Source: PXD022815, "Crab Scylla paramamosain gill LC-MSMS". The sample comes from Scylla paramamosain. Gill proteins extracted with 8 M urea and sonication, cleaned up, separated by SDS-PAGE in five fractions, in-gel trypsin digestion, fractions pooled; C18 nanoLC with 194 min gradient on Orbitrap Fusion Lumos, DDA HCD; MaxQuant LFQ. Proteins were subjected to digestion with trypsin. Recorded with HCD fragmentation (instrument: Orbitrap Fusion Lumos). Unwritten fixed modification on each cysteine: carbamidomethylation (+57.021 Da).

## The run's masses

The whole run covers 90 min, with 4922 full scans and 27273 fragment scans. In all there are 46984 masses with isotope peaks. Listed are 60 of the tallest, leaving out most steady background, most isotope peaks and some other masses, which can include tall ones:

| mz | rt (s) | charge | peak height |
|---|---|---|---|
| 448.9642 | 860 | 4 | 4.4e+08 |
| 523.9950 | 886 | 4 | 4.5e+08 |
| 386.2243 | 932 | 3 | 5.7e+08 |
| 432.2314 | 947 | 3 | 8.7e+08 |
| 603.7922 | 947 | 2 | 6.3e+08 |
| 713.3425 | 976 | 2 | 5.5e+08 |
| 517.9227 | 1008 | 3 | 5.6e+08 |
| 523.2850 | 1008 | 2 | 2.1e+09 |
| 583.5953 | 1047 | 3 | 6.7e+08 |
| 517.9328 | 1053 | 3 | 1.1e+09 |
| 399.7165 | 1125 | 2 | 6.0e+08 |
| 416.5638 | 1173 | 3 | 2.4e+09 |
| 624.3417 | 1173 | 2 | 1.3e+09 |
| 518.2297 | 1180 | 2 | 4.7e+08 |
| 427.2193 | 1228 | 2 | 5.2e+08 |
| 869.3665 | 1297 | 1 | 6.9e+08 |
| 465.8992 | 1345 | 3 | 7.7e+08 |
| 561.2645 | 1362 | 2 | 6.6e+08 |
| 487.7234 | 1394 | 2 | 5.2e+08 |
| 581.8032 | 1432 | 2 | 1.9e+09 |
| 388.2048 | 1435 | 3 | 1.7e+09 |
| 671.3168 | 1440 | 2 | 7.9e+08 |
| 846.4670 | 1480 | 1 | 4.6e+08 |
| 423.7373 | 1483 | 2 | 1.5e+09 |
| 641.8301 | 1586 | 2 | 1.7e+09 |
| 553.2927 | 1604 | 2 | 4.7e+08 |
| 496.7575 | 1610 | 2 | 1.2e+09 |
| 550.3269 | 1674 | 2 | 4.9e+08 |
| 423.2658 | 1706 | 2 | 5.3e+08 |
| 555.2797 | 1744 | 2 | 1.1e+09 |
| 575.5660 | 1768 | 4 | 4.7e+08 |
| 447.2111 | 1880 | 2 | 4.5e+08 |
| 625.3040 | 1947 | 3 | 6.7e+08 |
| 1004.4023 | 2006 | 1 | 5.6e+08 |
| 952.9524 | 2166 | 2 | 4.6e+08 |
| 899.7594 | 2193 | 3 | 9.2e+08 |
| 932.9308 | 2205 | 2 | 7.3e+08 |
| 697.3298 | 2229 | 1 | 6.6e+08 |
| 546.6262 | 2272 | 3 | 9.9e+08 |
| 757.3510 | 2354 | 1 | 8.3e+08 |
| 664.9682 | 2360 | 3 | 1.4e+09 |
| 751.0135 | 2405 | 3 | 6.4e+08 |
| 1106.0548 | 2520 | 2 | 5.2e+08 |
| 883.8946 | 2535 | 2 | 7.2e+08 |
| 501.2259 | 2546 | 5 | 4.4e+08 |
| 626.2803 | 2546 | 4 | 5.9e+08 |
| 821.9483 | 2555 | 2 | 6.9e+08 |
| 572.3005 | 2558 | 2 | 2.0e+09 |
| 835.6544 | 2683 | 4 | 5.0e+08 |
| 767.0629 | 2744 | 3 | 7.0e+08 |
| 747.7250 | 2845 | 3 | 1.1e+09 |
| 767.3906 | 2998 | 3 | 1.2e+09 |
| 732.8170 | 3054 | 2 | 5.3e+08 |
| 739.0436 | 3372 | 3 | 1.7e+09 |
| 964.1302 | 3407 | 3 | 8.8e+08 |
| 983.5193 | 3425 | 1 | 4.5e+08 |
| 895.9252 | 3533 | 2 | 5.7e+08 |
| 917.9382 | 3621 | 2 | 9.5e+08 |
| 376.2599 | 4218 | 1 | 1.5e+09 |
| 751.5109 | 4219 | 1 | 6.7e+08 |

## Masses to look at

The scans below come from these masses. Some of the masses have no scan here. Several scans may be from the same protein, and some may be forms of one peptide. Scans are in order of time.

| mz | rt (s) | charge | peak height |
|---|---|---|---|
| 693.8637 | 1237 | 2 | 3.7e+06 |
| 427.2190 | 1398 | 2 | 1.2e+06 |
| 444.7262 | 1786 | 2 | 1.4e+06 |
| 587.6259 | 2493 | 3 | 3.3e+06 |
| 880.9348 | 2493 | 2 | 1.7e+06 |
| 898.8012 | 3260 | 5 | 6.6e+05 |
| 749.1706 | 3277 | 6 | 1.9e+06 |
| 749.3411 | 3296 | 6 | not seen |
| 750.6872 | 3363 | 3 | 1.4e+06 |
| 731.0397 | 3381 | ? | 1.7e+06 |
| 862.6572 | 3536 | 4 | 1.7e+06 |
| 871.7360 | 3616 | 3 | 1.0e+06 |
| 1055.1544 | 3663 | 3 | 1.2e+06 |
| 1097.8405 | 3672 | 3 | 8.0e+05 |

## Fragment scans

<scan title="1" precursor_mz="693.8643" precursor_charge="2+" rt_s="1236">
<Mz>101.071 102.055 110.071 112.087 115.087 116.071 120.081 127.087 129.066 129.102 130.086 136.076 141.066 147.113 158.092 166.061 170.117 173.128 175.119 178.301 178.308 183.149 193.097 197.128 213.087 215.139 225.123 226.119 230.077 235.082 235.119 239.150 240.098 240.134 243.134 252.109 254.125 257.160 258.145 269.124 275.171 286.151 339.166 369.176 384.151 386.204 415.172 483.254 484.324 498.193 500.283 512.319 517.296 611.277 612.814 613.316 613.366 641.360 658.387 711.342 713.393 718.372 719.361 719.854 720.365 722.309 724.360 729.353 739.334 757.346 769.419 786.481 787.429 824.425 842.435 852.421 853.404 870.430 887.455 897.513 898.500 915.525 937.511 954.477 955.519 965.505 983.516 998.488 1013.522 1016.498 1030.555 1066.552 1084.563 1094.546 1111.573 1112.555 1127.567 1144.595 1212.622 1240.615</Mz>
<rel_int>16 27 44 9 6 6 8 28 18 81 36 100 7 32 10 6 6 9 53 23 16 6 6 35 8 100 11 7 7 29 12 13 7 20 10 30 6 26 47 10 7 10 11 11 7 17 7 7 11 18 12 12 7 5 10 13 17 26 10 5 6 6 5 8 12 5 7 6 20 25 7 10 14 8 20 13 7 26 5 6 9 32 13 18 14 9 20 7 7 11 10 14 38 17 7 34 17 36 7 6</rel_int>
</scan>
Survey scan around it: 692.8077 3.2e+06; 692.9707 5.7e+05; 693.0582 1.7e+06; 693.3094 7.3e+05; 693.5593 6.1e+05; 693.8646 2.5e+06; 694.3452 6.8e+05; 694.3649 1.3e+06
Fragment assignments: {"y1": 147.113, "y2": 275.171, "y4": 517.296, "y6": 786.481, "y7": 915.525, "y8": 1030.555, "y9": 1144.595, "b2": 243.134, "b6": 757.346, "b7": 870.430, "b8": 983.516, "b9": 1112.555, "b10": 1240.615, "y1-H2O": 129.102, "y1-NH3": 130.086, "y2-H2O": 257.160, "y2-NH3": 258.145, "y3-H2O": 386.204, "y7-H2O": 897.513, "y7-NH3": 898.500, "y8-NH3": 1013.522, "y9-NH3": 1127.567, "b2-H2O": 225.123, "b3-H2O": 339.166, "b6-H2O": 739.334, "b7-H2O": 852.421, "b7-NH3": 853.404, "b8-H2O": 965.505, "b8-H2O²⁺": 483.254, "b9-H2O": 1094.546, "a1": 102.055, "a2": 215.139, "a6": 729.353, "a7": 842.435, "a8": 955.519, "a9": 1084.563, "a10": 1212.622, "internal ERLL": 512.319, "imm. Q": 101.071, "imm. R-NH3": 112.087}
Candidate peptides:
1) ELNDERLLEQK - 99%
Source protein: Tyrosinase copper-binding domain-containing protein (O3P69_015363, A0AAW0T582)

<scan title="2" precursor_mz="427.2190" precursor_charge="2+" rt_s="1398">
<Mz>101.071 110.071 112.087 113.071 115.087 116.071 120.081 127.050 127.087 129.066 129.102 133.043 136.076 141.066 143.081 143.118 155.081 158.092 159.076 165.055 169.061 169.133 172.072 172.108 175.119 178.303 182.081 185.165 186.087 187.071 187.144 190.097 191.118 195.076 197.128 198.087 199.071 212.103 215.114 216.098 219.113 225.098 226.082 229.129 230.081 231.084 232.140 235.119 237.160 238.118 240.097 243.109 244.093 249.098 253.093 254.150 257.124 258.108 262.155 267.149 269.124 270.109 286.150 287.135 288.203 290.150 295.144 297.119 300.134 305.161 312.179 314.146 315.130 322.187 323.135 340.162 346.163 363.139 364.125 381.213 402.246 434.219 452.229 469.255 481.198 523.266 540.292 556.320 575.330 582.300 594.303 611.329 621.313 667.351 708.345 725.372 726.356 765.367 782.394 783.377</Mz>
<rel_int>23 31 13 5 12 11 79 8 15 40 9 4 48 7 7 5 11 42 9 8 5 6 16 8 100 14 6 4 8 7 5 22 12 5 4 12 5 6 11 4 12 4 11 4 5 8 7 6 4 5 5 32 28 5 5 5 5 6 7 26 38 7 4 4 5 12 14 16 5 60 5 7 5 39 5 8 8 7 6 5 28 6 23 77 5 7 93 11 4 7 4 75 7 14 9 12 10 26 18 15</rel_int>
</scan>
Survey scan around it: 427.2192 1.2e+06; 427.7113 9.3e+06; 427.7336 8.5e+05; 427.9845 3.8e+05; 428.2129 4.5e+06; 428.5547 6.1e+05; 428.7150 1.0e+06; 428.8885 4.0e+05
Fragment assignments: {"y1": 175.119, "y2": 322.187, "y3": 469.255, "y4": 540.292, "y5": 611.329, "y6": 725.372, "y7": 782.394, "b2": 129.066, "b3": 243.109, "b4": 314.146, "y1-NH3": 158.092, "y2-NH3": 305.161, "y3-NH3": 452.229, "y4-NH3": 523.266, "y5-NH3": 594.303, "y6-NH3": 708.345, "y7-NH3": 765.367, "b3-H2O": 225.098, "b3-NH3": 226.082, "b4-NH3": 297.119, "a2": 101.071, "a3": 215.114, "a4": 286.150, "internal AA-CO": 115.087, "internal AA": 143.081, "internal GN": 172.072, "internal NA": 186.087, "internal AF-CO": 191.118, "internal AF": 219.113, "internal NAA": 257.124, "internal FF-CO": 267.149, "internal AAF": 290.150, "internal FF": 295.144, "imm. R-NH3": 112.087, "imm. F": 120.081}
Candidate peptides:
1) AGNAAFFR - 99%
Source protein: Tyrosinase copper-binding domain-containing protein (O3P69_015363, A0AAW0T582)

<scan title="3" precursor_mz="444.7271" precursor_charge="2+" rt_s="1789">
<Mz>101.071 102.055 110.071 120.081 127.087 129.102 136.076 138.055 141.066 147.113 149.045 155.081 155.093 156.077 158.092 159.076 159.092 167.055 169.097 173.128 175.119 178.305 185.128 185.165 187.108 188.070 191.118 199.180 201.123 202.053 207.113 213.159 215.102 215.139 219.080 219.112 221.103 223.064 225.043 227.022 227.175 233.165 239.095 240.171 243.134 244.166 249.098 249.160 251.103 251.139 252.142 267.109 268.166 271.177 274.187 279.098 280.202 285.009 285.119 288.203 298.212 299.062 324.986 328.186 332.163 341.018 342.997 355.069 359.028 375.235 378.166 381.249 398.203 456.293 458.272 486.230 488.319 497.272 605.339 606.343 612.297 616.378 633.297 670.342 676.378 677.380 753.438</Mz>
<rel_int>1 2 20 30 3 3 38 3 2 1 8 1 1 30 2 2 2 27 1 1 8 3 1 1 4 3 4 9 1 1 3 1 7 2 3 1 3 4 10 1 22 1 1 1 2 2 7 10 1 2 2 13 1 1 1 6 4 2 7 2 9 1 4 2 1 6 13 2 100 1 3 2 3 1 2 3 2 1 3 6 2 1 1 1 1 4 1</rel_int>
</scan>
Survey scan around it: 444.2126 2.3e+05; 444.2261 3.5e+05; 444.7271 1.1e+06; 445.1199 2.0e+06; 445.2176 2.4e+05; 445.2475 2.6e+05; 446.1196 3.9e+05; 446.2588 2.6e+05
Fragment assignments: {"y1": 156.077, "y2": 285.119, "y3": 398.203, "y4": 497.272, "y5": 612.297, "y2-H2O": 267.109, "a2": 249.160, "internal DVL": 328.186, "internal YDV": 378.166, "imm. E": 102.055, "imm. H": 110.071, "imm. Y": 136.076}
Candidate peptides:
1) LYDVLEH - 85%
Source protein: Tyrosinase copper-binding domain-containing protein (O3P69_015363, A0AAW0T582)

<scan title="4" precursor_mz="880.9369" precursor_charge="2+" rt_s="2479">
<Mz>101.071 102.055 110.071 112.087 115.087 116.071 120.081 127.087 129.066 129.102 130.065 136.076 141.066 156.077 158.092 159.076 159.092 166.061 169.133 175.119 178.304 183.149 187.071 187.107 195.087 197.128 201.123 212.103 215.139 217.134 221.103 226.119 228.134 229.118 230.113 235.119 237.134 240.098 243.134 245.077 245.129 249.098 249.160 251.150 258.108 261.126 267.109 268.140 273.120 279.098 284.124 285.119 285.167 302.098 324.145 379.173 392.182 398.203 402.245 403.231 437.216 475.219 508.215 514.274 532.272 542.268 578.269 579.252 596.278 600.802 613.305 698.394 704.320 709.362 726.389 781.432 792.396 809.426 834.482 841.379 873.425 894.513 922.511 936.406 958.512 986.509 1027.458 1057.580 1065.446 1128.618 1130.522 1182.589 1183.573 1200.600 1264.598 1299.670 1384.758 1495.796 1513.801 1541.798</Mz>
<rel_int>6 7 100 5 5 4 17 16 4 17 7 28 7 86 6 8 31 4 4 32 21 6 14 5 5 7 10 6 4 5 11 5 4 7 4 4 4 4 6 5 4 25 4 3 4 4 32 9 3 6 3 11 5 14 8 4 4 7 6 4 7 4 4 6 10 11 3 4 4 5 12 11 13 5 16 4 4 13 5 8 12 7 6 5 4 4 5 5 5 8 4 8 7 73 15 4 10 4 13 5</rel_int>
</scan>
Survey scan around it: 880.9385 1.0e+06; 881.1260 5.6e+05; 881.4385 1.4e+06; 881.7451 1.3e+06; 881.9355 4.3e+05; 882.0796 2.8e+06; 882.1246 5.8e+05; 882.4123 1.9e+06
Relative to scan 3, the neutral mass is about 872.42 Da heavier. The peaks in common include scan 3's y1, y2 and y3.
Fragment assignments: {"y1": 156.077, "y2": 285.119, "y3": 398.203, "b2": 285.167, "b4": 542.268, "b5": 613.305, "b6": 726.389, "b7": 873.425, "b7²⁺": 437.216, "b8": 986.509, "b10": 1264.598, "y2-H2O": 267.109, "b2-NH3": 268.140, "b5-NH3": 596.278, "b6-NH3": 709.362, "b7-CH4SO": 809.426, "b8-CH4SO": 922.511, "b10-CH4SO": 1200.600, "b11-CH4SO": 1299.670, "b13-CH4SO": 1541.798, "a1": 101.071, "a4": 514.274, "a6": 698.394, "a8": 958.512, "internal LYD": 392.182, "imm. E": 102.055, "imm. H": 110.071, "imm. R-NH3": 112.087, "imm. Y": 136.076}
Candidate peptides:
1) QRQEALM(ox)LYDVLEH - 99%
Source protein: Tyrosinase copper-binding domain-containing protein (O3P69_015363, A0AAW0T582)

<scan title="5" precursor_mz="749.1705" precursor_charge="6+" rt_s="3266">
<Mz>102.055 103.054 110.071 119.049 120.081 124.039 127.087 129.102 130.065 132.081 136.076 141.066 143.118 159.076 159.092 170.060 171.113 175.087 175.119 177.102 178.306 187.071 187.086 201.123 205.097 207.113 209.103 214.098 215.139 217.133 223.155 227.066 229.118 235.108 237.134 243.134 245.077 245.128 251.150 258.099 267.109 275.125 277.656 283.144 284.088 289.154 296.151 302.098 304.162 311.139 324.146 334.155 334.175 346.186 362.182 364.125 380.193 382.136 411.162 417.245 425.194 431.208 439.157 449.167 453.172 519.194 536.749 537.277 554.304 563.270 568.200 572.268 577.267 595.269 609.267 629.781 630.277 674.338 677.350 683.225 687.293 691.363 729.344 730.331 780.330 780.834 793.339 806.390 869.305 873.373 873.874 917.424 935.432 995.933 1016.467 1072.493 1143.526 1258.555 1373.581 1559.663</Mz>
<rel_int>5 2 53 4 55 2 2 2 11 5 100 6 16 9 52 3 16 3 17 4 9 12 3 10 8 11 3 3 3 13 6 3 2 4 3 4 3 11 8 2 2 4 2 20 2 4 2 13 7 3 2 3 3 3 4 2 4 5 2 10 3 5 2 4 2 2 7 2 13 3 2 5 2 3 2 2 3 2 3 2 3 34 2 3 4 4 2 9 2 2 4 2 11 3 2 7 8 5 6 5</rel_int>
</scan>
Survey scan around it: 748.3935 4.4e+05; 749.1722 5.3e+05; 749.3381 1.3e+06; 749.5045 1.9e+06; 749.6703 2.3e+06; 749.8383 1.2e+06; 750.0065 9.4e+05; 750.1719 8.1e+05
Fragment assignments: {"y1": 175.119, "y2": 304.162, "y3": 417.245, "y4": 554.304, "y4²⁺": 277.656, "y5": 691.363, "y5²⁺": 346.186, "y6": 806.390, "y7": 935.432, "y8": 1072.493, "y8²⁺": 536.749, "y9": 1143.526, "y9²⁺": 572.268, "y10": 1258.555, "y10²⁺": 629.781, "y11": 1373.581, "y11²⁺": 687.293, "y12": 1559.663, "y12²⁺": 780.330, "y13²⁺": 873.373, "b2": 171.113, "b3": 334.175, "y4-NH3": 537.277, "y5-NH3": 674.338, "y7-H2O": 917.424, "a2": 143.118, "internal GE-CO": 159.076, "internal FG-CO": 177.102, "internal GE": 187.071, "internal VT": 201.123, "internal FG": 205.097, "internal AY-CO": 207.113, "internal AH": 209.103, "internal LE-CO": 215.139, "internal FP-CO": 217.133, "internal HL-CO": 223.155, "internal ED-H2O": 227.066, "internal DI": 229.118, "internal AY": 235.108, "internal HV": 237.134, "internal LE": 243.134, "internal ED": 245.077, "internal FP": 245.128, "internal HL": 251.150, "internal HE": 267.109, "internal HH": 275.125, "internal YF-CO": 283.144, "internal GED-H2O": 284.088, "internal WH-CO": 296.151, "internal GED": 302.098, "internal YF": 311.139, "internal WH": 324.146, "internal FW": 334.155, "internal HLE-H2O": 362.182, "internal HED-H2O": 364.125, "internal HLE": 380.193, "internal HED": 382.136, "internal TWH": 425.194, "internal PFW": 431.208, "internal DDAH": 439.157, "internal FGED": 449.167, "internal DAHE": 453.172, "internal HEDH": 519.194, "imm. E": 102.055, "imm. H": 110.071, "imm. F": 120.081, "imm. Y": 136.076, "imm. W": 159.092, "y12²⁺ M+1": 780.834, "y13²⁺ M+1": 873.874}
Candidate peptides:
1) VAYFGEDIGM(ox)NTHHVTWHLEFPFWWDDAHEDHHIER - 90%
Source protein: Tyrosinase copper-binding domain-containing protein (O3P69_015363, A0AAW0T582)

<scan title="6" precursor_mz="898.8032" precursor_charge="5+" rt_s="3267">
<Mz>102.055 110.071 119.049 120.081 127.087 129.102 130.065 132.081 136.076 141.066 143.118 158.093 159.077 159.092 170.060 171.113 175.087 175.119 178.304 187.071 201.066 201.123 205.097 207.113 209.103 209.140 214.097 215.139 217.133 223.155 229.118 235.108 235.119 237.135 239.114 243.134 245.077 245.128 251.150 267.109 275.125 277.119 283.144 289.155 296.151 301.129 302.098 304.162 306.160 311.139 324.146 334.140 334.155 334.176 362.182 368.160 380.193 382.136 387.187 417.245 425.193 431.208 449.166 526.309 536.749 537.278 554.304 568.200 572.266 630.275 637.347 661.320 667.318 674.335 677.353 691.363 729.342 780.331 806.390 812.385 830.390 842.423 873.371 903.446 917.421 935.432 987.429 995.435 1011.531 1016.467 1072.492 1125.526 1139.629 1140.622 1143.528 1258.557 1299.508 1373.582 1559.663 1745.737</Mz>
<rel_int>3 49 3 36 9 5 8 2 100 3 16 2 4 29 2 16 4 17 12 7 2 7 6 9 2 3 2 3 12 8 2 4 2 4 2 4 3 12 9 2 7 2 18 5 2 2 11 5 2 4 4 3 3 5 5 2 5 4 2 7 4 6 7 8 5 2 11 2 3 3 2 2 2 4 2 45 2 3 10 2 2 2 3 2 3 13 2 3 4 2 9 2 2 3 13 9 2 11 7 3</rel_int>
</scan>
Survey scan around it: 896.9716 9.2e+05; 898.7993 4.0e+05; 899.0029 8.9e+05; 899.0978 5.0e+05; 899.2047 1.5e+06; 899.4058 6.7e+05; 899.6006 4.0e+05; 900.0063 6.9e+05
Same neutral mass as scan 5, at another charge and at about the same time. Shared peaks include scan 5's y8²⁺, y9, y9²⁺, y10, y11, y12, y12²⁺ and y13²⁺.
Fragment assignments: {"y1": 175.119, "y2": 304.162, "y3": 417.245, "y4": 554.304, "y5": 691.363, "y6": 806.390, "y7": 935.432, "y8": 1072.492, "y8²⁺": 536.749, "y9": 1143.528, "y9²⁺": 572.266, "y10": 1258.557, "y11": 1373.582, "y12": 1559.663, "y12²⁺": 780.331, "y13": 1745.737, "y13²⁺": 873.371, "y15²⁺": 995.435, "b2": 171.113, "b3": 334.176, "y1-NH3": 158.093, "y4-NH3": 537.278, "y5-NH3": 674.335, "y7-H2O": 917.421, "y9-H2O": 1125.526, "a2": 143.118, "internal GE-CO": 159.077, "internal GE": 187.071, "internal VT": 201.123, "internal FG": 205.097, "internal AY-CO": 207.113, "internal AH": 209.103, "internal HV-CO": 209.140, "internal LE-CO": 215.139, "internal FP-CO": 217.133, "internal HL-CO": 223.155, "internal DI": 229.118, "internal AY": 235.108, "internal HV": 237.135, "internal TH": 239.114, "internal LE": 243.134, "internal ED": 245.077, "internal FP": 245.128, "internal HL": 251.150, "internal HE": 267.109, "internal HH": 275.125, "internal EF": 277.119, "internal YF-CO": 283.144, "internal WH-CO": 296.151, "internal GED": 302.098, "internal FW-CO": 306.160, "internal YF": 311.139, "internal WH": 324.146, "internal FGE": 334.140, "internal FW": 334.155, "internal HLE-H2O": 362.182, "internal YFG": 368.160, "internal HLE": 380.193, "internal HED": 382.136, "internal TWH": 425.193, "internal PFW": 431.208, "internal FGED": 449.166, "imm. E": 102.055, "imm. H": 110.071, "imm. F": 120.081, "imm. Y": 136.076, "imm. W": 159.092}
Candidate peptides:
1) VAYFGEDIGM(ox)NTHHVTWHLEFPFWWDDAHEDHHIER - 90%
Source protein: Tyrosinase copper-binding domain-containing protein (O3P69_015363, A0AAW0T582)

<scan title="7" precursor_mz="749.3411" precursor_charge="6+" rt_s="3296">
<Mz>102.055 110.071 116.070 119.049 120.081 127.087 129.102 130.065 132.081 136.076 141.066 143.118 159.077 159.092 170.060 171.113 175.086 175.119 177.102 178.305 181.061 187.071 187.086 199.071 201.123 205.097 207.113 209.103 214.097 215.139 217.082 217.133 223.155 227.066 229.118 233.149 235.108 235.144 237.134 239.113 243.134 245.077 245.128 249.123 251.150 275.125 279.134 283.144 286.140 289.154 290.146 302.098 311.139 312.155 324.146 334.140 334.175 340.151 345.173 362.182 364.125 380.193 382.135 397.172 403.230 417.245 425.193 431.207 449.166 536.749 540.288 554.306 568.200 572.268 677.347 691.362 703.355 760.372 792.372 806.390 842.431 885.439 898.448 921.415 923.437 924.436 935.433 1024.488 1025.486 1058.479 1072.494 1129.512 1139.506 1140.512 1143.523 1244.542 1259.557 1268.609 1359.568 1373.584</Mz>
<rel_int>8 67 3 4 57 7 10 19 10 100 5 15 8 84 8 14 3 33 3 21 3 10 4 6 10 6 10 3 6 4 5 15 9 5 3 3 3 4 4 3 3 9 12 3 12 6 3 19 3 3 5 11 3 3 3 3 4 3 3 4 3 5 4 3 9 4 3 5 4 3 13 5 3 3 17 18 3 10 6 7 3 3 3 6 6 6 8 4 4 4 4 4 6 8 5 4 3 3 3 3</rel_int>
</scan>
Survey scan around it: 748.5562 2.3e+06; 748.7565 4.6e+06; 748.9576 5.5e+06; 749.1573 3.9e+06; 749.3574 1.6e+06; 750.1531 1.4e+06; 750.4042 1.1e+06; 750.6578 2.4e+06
Fragment assignments: {"y1": 175.119, "y3": 417.245, "y4": 554.306, "y5": 691.362, "y6": 806.390, "y7": 935.433, "y8": 1072.494, "y8²⁺": 536.749, "y9": 1143.523, "y9²⁺": 572.268, "y11": 1373.584, "b2": 171.113, "b3": 334.175, "a2": 143.118, "internal GE-CO": 159.077, "internal FG-CO": 177.102, "internal GE": 187.071, "internal VT": 201.123, "internal FG": 205.097, "internal AY-CO": 207.113, "internal AH": 209.103, "internal LE-CO": 215.139, "internal ED-CO": 217.082, "internal FP-CO": 217.133, "internal HL-CO": 223.155, "internal ED-H2O": 227.066, "internal DI": 229.118, "internal AY": 235.108, "internal HV": 237.134, "internal TH": 239.113, "internal LE": 243.134, "internal ED": 245.077, "internal FP": 245.128, "internal HL": 251.150, "internal HH": 275.125, "internal YF-CO": 283.144, "internal DIG": 286.140, "internal GED": 302.098, "internal YF": 311.139, "internal WH": 324.146, "internal FGE": 334.140, "internal HLE-H2O": 362.182, "internal HED-H2O": 364.125, "internal HLE": 380.193, "internal HED": 382.135, "internal TWH": 425.193, "internal PFW": 431.207, "internal FGED": 449.166, "imm. E": 102.055, "imm. H": 110.071, "imm. F": 120.081, "imm. Y": 136.076, "imm. W": 159.092}
Candidate peptides:
1) VAYFGEDIGM(ox)NTHHVTWHLEFPFWWDDAHEDHHIER selected as M+1 - 85%
Source protein: Tyrosinase copper-binding domain-containing protein (O3P69_015363, A0AAW0T582)

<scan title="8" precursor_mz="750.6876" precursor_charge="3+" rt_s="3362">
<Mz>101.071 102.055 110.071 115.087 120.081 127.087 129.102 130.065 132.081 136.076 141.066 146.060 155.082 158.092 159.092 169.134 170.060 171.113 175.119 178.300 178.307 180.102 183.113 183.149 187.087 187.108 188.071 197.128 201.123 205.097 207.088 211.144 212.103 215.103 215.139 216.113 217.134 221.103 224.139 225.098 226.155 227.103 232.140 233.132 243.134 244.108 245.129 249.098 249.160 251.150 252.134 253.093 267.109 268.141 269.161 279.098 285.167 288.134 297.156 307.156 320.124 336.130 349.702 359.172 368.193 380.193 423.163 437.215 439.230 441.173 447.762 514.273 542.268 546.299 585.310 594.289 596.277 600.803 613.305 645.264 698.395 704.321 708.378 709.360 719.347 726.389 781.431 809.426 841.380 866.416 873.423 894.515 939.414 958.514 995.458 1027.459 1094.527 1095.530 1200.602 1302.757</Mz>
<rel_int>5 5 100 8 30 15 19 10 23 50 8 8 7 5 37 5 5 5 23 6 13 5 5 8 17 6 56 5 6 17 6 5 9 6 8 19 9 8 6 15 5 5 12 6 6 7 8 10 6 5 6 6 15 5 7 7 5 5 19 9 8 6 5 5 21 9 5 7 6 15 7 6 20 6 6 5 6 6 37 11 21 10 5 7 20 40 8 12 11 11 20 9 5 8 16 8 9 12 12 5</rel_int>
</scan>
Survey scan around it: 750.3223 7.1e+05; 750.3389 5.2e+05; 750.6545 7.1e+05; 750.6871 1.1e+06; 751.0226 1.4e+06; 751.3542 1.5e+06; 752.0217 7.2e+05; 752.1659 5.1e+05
Against scan 4, the neutral mass is about 489.18 Da heavier. Shared peaks include scan 4's b2, b4, b5, b6, b7 and b7²⁺. Moved by the same mass: that scan's y1 to 645.264 (y5 here).
Fragment assignments: {"y1": 205.097, "y2": 320.124, "y5": 645.264, "b2": 285.167, "b4": 542.268, "b5": 613.305, "b5²⁺": 307.156, "b6": 726.389, "b7": 873.423, "b7²⁺": 437.215, "y1-H2O": 187.087, "b2-NH3": 268.141, "b5-NH3": 596.277, "b6-H2O": 708.378, "b6-NH3": 709.360, "b7-CH4SO": 809.426, "b10-CH4SO": 1200.602, "a1": 101.071, "a4": 514.273, "a5": 585.310, "a6": 698.395, "internal LEH": 380.193, "internal HSTD": 441.173, "imm. E": 102.055, "imm. H": 110.071, "imm. Y": 136.076, "imm. W": 159.092}
Candidate peptides:
1) QRQEALM(ox)LYDVLEHSTDW - 90%
Source protein: Tyrosinase copper-binding domain-containing protein (O3P69_015363, A0AAW0T582)

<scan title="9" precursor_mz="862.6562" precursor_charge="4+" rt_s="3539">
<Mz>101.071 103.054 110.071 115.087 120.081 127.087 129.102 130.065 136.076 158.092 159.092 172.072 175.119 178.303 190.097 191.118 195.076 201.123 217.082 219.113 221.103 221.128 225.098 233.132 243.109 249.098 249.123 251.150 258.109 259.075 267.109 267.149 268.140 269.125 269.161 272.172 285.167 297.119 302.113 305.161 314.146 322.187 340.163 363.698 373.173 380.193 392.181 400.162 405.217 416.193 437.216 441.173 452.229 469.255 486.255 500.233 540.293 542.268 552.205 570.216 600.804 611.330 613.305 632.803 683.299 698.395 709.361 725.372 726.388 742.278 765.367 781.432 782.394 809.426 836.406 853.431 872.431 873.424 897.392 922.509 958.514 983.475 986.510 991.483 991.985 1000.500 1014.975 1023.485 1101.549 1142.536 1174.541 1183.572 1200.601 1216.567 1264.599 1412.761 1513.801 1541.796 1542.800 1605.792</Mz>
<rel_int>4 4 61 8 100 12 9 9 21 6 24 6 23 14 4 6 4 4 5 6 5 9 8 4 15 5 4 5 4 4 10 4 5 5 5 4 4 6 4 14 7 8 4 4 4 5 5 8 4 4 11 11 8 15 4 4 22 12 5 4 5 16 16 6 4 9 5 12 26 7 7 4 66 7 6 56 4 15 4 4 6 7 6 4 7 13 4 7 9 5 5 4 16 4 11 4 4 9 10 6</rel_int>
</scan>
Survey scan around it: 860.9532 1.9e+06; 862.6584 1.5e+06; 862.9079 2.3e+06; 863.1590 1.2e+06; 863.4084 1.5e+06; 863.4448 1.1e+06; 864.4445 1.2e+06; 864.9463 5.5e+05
Against scan 8, the neutral mass is about 1197.55 Da heavier. Recurring here: that scan's b2, b4, b5, b6, b7 and b7²⁺.
Fragment assignments: {"y1": 175.119, "y2": 322.187, "y3": 469.255, "y4": 540.293, "y5": 611.330, "y6": 725.372, "y7": 782.394, "y8": 853.431, "y9": 1000.500, "y10": 1101.549, "y11": 1216.567, "b2": 285.167, "b4": 542.268, "b5": 613.305, "b6": 726.388, "b6²⁺": 363.698, "b7": 873.424, "b7²⁺": 437.216, "b8": 986.510, "b10": 1264.599, "b10²⁺": 632.803, "b13": 1605.792, "b17²⁺": 1023.485, "y1-NH3": 158.092, "y2-NH3": 305.161, "y3-NH3": 452.229, "y7-NH3": 765.367, "y8-NH3": 836.406, "y9-NH3": 983.475, "b2-NH3": 268.140, "b6-NH3": 709.361, "b7-CH4SO": 809.426, "b8-CH4SO": 922.509, "b10-CH4SO": 1200.601, "b12-CH4SO": 1412.761, "b13-CH4SO": 1541.796, "b17-NH3²⁺": 1014.975, "a1": 101.071, "a6": 698.395, "a8": 958.514, "internal GN": 172.072, "internal FA-CO": 191.118, "internal TD": 217.082, "internal FA": 219.113, "internal TF-CO": 221.128, "internal HS": 225.098, "internal AGN": 243.109, "internal EH-H2O": 249.098, "internal TF": 249.123, "internal QE": 258.109, "internal EH": 267.109, "internal DW": 302.113, "internal AGNA": 314.146, "internal LEH": 380.193, "internal LYD": 392.181, "internal HSTD": 441.173, "imm. H": 110.071, "imm. F": 120.081, "imm. Y": 136.076, "imm. W": 159.092, "b13-CH4SO M+1": 1542.800}
Candidate peptides:
1) QRQEALM(ox)LYDVLEHSTDWDTFAGNAAFFR - 98%
Source protein: Tyrosinase copper-binding domain-containing protein (O3P69_015363, A0AAW0T582)

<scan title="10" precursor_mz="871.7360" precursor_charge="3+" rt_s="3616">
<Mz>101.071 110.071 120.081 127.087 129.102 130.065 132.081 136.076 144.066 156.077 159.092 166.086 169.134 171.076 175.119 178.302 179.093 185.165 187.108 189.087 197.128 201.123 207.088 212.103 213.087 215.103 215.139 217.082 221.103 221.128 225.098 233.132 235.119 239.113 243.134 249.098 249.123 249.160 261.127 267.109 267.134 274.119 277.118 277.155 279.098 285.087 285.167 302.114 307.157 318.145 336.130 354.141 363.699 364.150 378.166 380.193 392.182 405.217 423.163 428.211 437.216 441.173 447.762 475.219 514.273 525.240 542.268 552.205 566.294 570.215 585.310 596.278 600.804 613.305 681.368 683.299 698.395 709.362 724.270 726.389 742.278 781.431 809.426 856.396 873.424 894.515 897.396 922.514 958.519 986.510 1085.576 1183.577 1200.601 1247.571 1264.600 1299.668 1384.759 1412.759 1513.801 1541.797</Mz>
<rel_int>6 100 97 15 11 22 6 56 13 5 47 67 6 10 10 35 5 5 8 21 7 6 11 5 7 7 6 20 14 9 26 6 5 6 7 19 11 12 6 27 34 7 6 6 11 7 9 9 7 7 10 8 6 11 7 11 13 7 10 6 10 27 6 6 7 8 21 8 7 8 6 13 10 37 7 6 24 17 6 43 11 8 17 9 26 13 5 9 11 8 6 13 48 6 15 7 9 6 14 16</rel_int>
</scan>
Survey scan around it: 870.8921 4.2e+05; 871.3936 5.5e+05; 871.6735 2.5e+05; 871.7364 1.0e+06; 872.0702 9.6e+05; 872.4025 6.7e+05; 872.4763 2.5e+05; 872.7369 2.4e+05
Relative to scan 8, the neutral mass is about 363.15 Da heavier. Recurring here: scan 8's b2, b4, b5, b5²⁺, b6, b7 and b7²⁺.
Fragment assignments: {"y1": 166.086, "y2": 267.134, "b2": 285.167, "b4": 542.268, "b5": 613.305, "b5²⁺": 307.157, "b6": 726.389, "b6²⁺": 363.699, "b7": 873.424, "b7²⁺": 437.216, "b8": 986.510, "b10": 1264.600, "y2-H2O": 249.123, "y3-H2O": 364.150, "b4-NH3": 525.240, "b5-NH3": 596.278, "b6-NH3": 709.362, "b7-CH4SO": 809.426, "b7-NH3": 856.396, "b7-H2O²⁺": 428.211, "b8-CH4SO": 922.514, "b9-CH4SO": 1085.576, "b10-CH4SO": 1200.601, "b10-NH3": 1247.571, "b11-CH4SO": 1299.668, "b12-CH4SO": 1412.759, "b13-CH4SO": 1541.797, "a1": 101.071, "a4": 514.273, "a5": 585.310, "a6": 698.395, "a8": 958.519, "internal ST-H2O": 171.076, "internal DV-CO": 187.108, "internal ST": 189.087, "internal HS-H2O": 207.088, "internal DV": 215.103, "internal LE-CO": 215.139, "internal TD": 217.082, "internal HS": 225.098, "internal LM(ox)-CO": 233.132, "internal EH-CO": 239.113, "internal LE": 243.134, "internal EH-H2O": 249.098, "internal LY-CO": 249.160, "internal LM(ox)": 261.127, "internal EH": 267.109, "internal DW-CO": 274.119, "internal LY": 277.155, "internal YD": 279.098, "internal DW": 302.114, "internal EHS-H2O": 336.130, "internal EHS": 354.141, "internal YDV": 378.166, "internal LEH": 380.193, "internal LYD": 392.182, "internal HSTD": 441.173, "imm. H": 110.071, "imm. F": 120.081, "imm. Y": 136.076, "imm. W": 159.092}
Candidate peptides:
1) QRQEALM(ox)LYDVLEHSTDWDTF - 90%
Source protein: Tyrosinase copper-binding domain-containing protein (O3P69_015363, A0AAW0T582)

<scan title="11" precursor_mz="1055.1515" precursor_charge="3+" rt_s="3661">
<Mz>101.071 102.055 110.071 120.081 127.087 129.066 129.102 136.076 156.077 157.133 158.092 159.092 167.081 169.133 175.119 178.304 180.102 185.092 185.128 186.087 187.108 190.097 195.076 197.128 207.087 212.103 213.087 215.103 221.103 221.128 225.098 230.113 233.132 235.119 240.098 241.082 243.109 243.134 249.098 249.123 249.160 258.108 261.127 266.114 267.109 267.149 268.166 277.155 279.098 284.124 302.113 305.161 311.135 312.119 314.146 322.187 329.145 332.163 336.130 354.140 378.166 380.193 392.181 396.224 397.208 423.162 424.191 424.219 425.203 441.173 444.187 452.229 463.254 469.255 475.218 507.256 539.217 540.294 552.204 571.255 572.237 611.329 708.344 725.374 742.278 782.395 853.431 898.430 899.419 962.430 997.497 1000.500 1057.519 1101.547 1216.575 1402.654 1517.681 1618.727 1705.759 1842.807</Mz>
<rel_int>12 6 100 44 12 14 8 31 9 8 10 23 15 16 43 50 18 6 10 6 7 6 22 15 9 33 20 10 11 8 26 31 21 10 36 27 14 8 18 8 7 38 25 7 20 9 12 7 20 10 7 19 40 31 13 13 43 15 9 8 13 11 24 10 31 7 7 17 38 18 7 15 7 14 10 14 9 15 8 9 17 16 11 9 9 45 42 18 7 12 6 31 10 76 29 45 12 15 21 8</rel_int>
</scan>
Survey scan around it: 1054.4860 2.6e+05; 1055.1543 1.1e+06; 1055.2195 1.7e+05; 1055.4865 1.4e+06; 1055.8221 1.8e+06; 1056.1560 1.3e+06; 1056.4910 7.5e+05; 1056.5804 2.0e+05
Relative to scan 9, this peptide measures about 284.16 Da lighter. Recurring here: that scan's y4, y5, y6, y7, y8, y9, y10 and y11. Moved by the same mass: scan 9's b4 to 258.108 (b2 here), b5 to 329.145 (b3 here).
Fragment assignments: {"y1": 175.119, "y2": 322.187, "y3": 469.255, "y4": 540.294, "y5": 611.329, "y6": 725.374, "y7": 782.395, "y8": 853.431, "y9": 1000.500, "y10": 1101.547, "y11": 1216.575, "y12": 1402.654, "y13": 1517.681, "y14": 1618.727, "y15": 1705.759, "y16": 1842.807, "b2": 258.108, "b3": 329.145, "y1-NH3": 158.092, "y2-NH3": 305.161, "y3-NH3": 452.229, "y6-NH3": 708.344, "b2-H2O": 240.098, "b2-NH3": 241.082, "b3-H2O": 311.135, "b3-NH3": 312.119, "b4-H2O": 424.219, "b4-NH3": 425.203, "b5-H2O": 571.255, "b5-NH3": 572.237, "b8-H2O": 962.430, "a1": 101.071, "a2": 230.113, "internal AG": 129.066, "internal AL-CO": 157.133, "internal AL": 185.128, "internal NA": 186.087, "internal DV-CO": 187.108, "internal HS-H2O": 207.087, "internal DV": 215.103, "internal TF-CO": 221.128, "internal HS": 225.098, "internal LM(ox)-CO": 233.132, "internal AGN": 243.109, "internal LE": 243.134, "internal EH-H2O": 249.098, "internal TF": 249.123, "internal LY-CO": 249.160, "internal LM(ox)": 261.127, "internal EH": 267.109, "internal LY": 277.155, "internal YD": 279.098, "internal DW": 302.113, "internal AGNA": 314.146, "internal ALM(ox)": 332.163, "internal EHS-H2O": 336.130, "internal EHS": 354.140, "internal YDV": 378.166, "internal LEH": 380.193, "internal LYD": 392.181, "internal M(ox)LY": 424.191, "internal HSTD": 441.173, "internal M(ox)LYD": 539.217, "imm. E": 102.055, "imm. H": 110.071, "imm. F": 120.081, "imm. Y": 136.076, "imm. W": 159.092}
Candidate peptides:
1) QEALM(ox)LYDVLEHSTDWDTFAGNAAFFR - 99%
Source protein: Tyrosinase copper-binding domain-containing protein (O3P69_015363, A0AAW0T582)

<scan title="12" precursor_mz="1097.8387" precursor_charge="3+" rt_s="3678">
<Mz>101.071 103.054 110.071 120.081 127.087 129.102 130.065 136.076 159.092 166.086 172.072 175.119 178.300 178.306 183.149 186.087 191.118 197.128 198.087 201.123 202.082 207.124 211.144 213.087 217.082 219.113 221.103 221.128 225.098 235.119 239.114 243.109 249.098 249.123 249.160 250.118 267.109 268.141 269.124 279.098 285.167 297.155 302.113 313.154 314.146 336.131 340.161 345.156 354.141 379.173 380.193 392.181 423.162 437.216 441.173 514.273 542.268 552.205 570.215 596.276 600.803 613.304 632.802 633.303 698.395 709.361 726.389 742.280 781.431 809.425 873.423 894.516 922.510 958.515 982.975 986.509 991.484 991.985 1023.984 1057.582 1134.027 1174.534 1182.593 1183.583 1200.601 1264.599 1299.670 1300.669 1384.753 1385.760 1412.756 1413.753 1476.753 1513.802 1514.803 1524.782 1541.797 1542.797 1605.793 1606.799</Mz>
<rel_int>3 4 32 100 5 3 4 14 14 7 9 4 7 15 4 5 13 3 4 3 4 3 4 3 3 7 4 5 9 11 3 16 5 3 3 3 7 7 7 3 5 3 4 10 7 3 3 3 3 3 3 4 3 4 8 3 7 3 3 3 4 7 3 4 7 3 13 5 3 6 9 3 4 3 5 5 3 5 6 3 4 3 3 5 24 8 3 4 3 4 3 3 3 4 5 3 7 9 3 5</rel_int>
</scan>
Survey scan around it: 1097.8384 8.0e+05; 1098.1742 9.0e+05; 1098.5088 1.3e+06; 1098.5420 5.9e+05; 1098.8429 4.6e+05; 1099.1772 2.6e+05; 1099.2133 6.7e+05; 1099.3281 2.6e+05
Against scan 9, this peptide measures about 156.10 Da lighter. Shared peaks include scan 9's b5, b6, b7, b7²⁺, b8, b10, b10²⁺ and b13. Moved by the same mass: scan 9's y2 to 166.086 (y1 here), y3 to 313.154 (y2 here).
Fragment assignments: {"y1": 166.086, "y2": 313.154, "b2": 285.167, "b4": 542.268, "b5": 613.304, "b6": 726.389, "b7": 873.423, "b7²⁺": 437.216, "b8": 986.509, "b10": 1264.599, "b10²⁺": 632.802, "b12": 1476.753, "b13": 1605.793, "b2-NH3": 268.141, "b5-NH3": 596.276, "b6-NH3": 709.361, "b7-CH4SO": 809.425, "b8-CH4SO": 922.510, "b10-CH4SO": 1200.601, "b11-CH4SO": 1299.670, "b12-CH4SO": 1412.756, "b13-CH4SO": 1541.797, "a1": 101.071, "a4": 514.273, "a6": 698.395, "a8": 958.515, "internal AGN": 243.109, "internal AGNA": 314.146, "internal EHS-H2O": 336.131, "internal EHS": 354.141, "internal LEH": 380.193, "internal LYD": 392.181, "internal HSTD": 441.173, "imm. H": 110.071, "imm. F": 120.081, "imm. Y": 136.076, "imm. W": 159.092, "b10²⁺ M+1": 633.303, "b11-CH4SO M+1": 1300.669, "b12-CH4SO M+1": 1413.753, "b13-CH4SO M+1": 1542.797, "b13 M+1": 1606.799}
Candidate peptides:
1) QRQEALM(ox)LYDVLEHSTDWDTFAGNAAFF - 90%
Source protein: Tyrosinase copper-binding domain-containing protein (O3P69_015363, A0AAW0T582)

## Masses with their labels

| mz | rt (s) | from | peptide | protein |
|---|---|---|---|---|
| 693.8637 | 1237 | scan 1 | ELNDERLLEQK | Tyrosinase copper-binding domain-containing protein (A0AAW0T582) |
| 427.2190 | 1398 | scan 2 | AGNAAFFR | Tyrosinase copper-binding domain-containing protein (A0AAW0T582) |
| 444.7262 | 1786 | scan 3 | LYDVLEH | Tyrosinase copper-binding domain-containing protein (A0AAW0T582) |
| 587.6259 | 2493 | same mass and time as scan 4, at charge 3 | QRQEALM(ox)LYDVLEH | Tyrosinase copper-binding domain-containing protein (A0AAW0T582) |
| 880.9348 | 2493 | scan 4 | QRQEALM(ox)LYDVLEH | Tyrosinase copper-binding domain-containing protein (A0AAW0T582) |
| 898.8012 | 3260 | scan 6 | VAYFGEDIGM(ox)NTHHVTWHLEFPFWWDDAHEDHHIER | Tyrosinase copper-binding domain-containing protein (A0AAW0T582) |
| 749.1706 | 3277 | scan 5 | VAYFGEDIGM(ox)NTHHVTWHLEFPFWWDDAHEDHHIER | Tyrosinase copper-binding domain-containing protein (A0AAW0T582) |
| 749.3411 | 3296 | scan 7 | VAYFGEDIGM(ox)NTHHVTWHLEFPFWWDDAHEDHHIER selected as M+1 | Tyrosinase copper-binding domain-containing protein (A0AAW0T582) |
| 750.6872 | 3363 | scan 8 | QRQEALM(ox)LYDVLEHSTDW | Tyrosinase copper-binding domain-containing protein (A0AAW0T582) |
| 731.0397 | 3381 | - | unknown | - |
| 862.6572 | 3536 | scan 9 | QRQEALM(ox)LYDVLEHSTDWDTFAGNAAFFR | Tyrosinase copper-binding domain-containing protein (A0AAW0T582) |
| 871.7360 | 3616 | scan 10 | QRQEALM(ox)LYDVLEHSTDWDTF | Tyrosinase copper-binding domain-containing protein (A0AAW0T582) |
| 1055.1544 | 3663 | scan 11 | QEALM(ox)LYDVLEHSTDWDTFAGNAAFFR | Tyrosinase copper-binding domain-containing protein (A0AAW0T582) |
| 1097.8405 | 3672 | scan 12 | QRQEALM(ox)LYDVLEHSTDWDTFAGNAAFF | Tyrosinase copper-binding domain-containing protein (A0AAW0T582) |

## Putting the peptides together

- Scans 1, 2, 3, 4, 5, 6, 7, 8, 9, 10, 11 and 12: 10 peptides of Tyrosinase copper-binding domain-containing protein (O3P69_015363, A0AAW0T582). These scans cover residues 81-91, 101-129 and 203-238 of its 676 residues.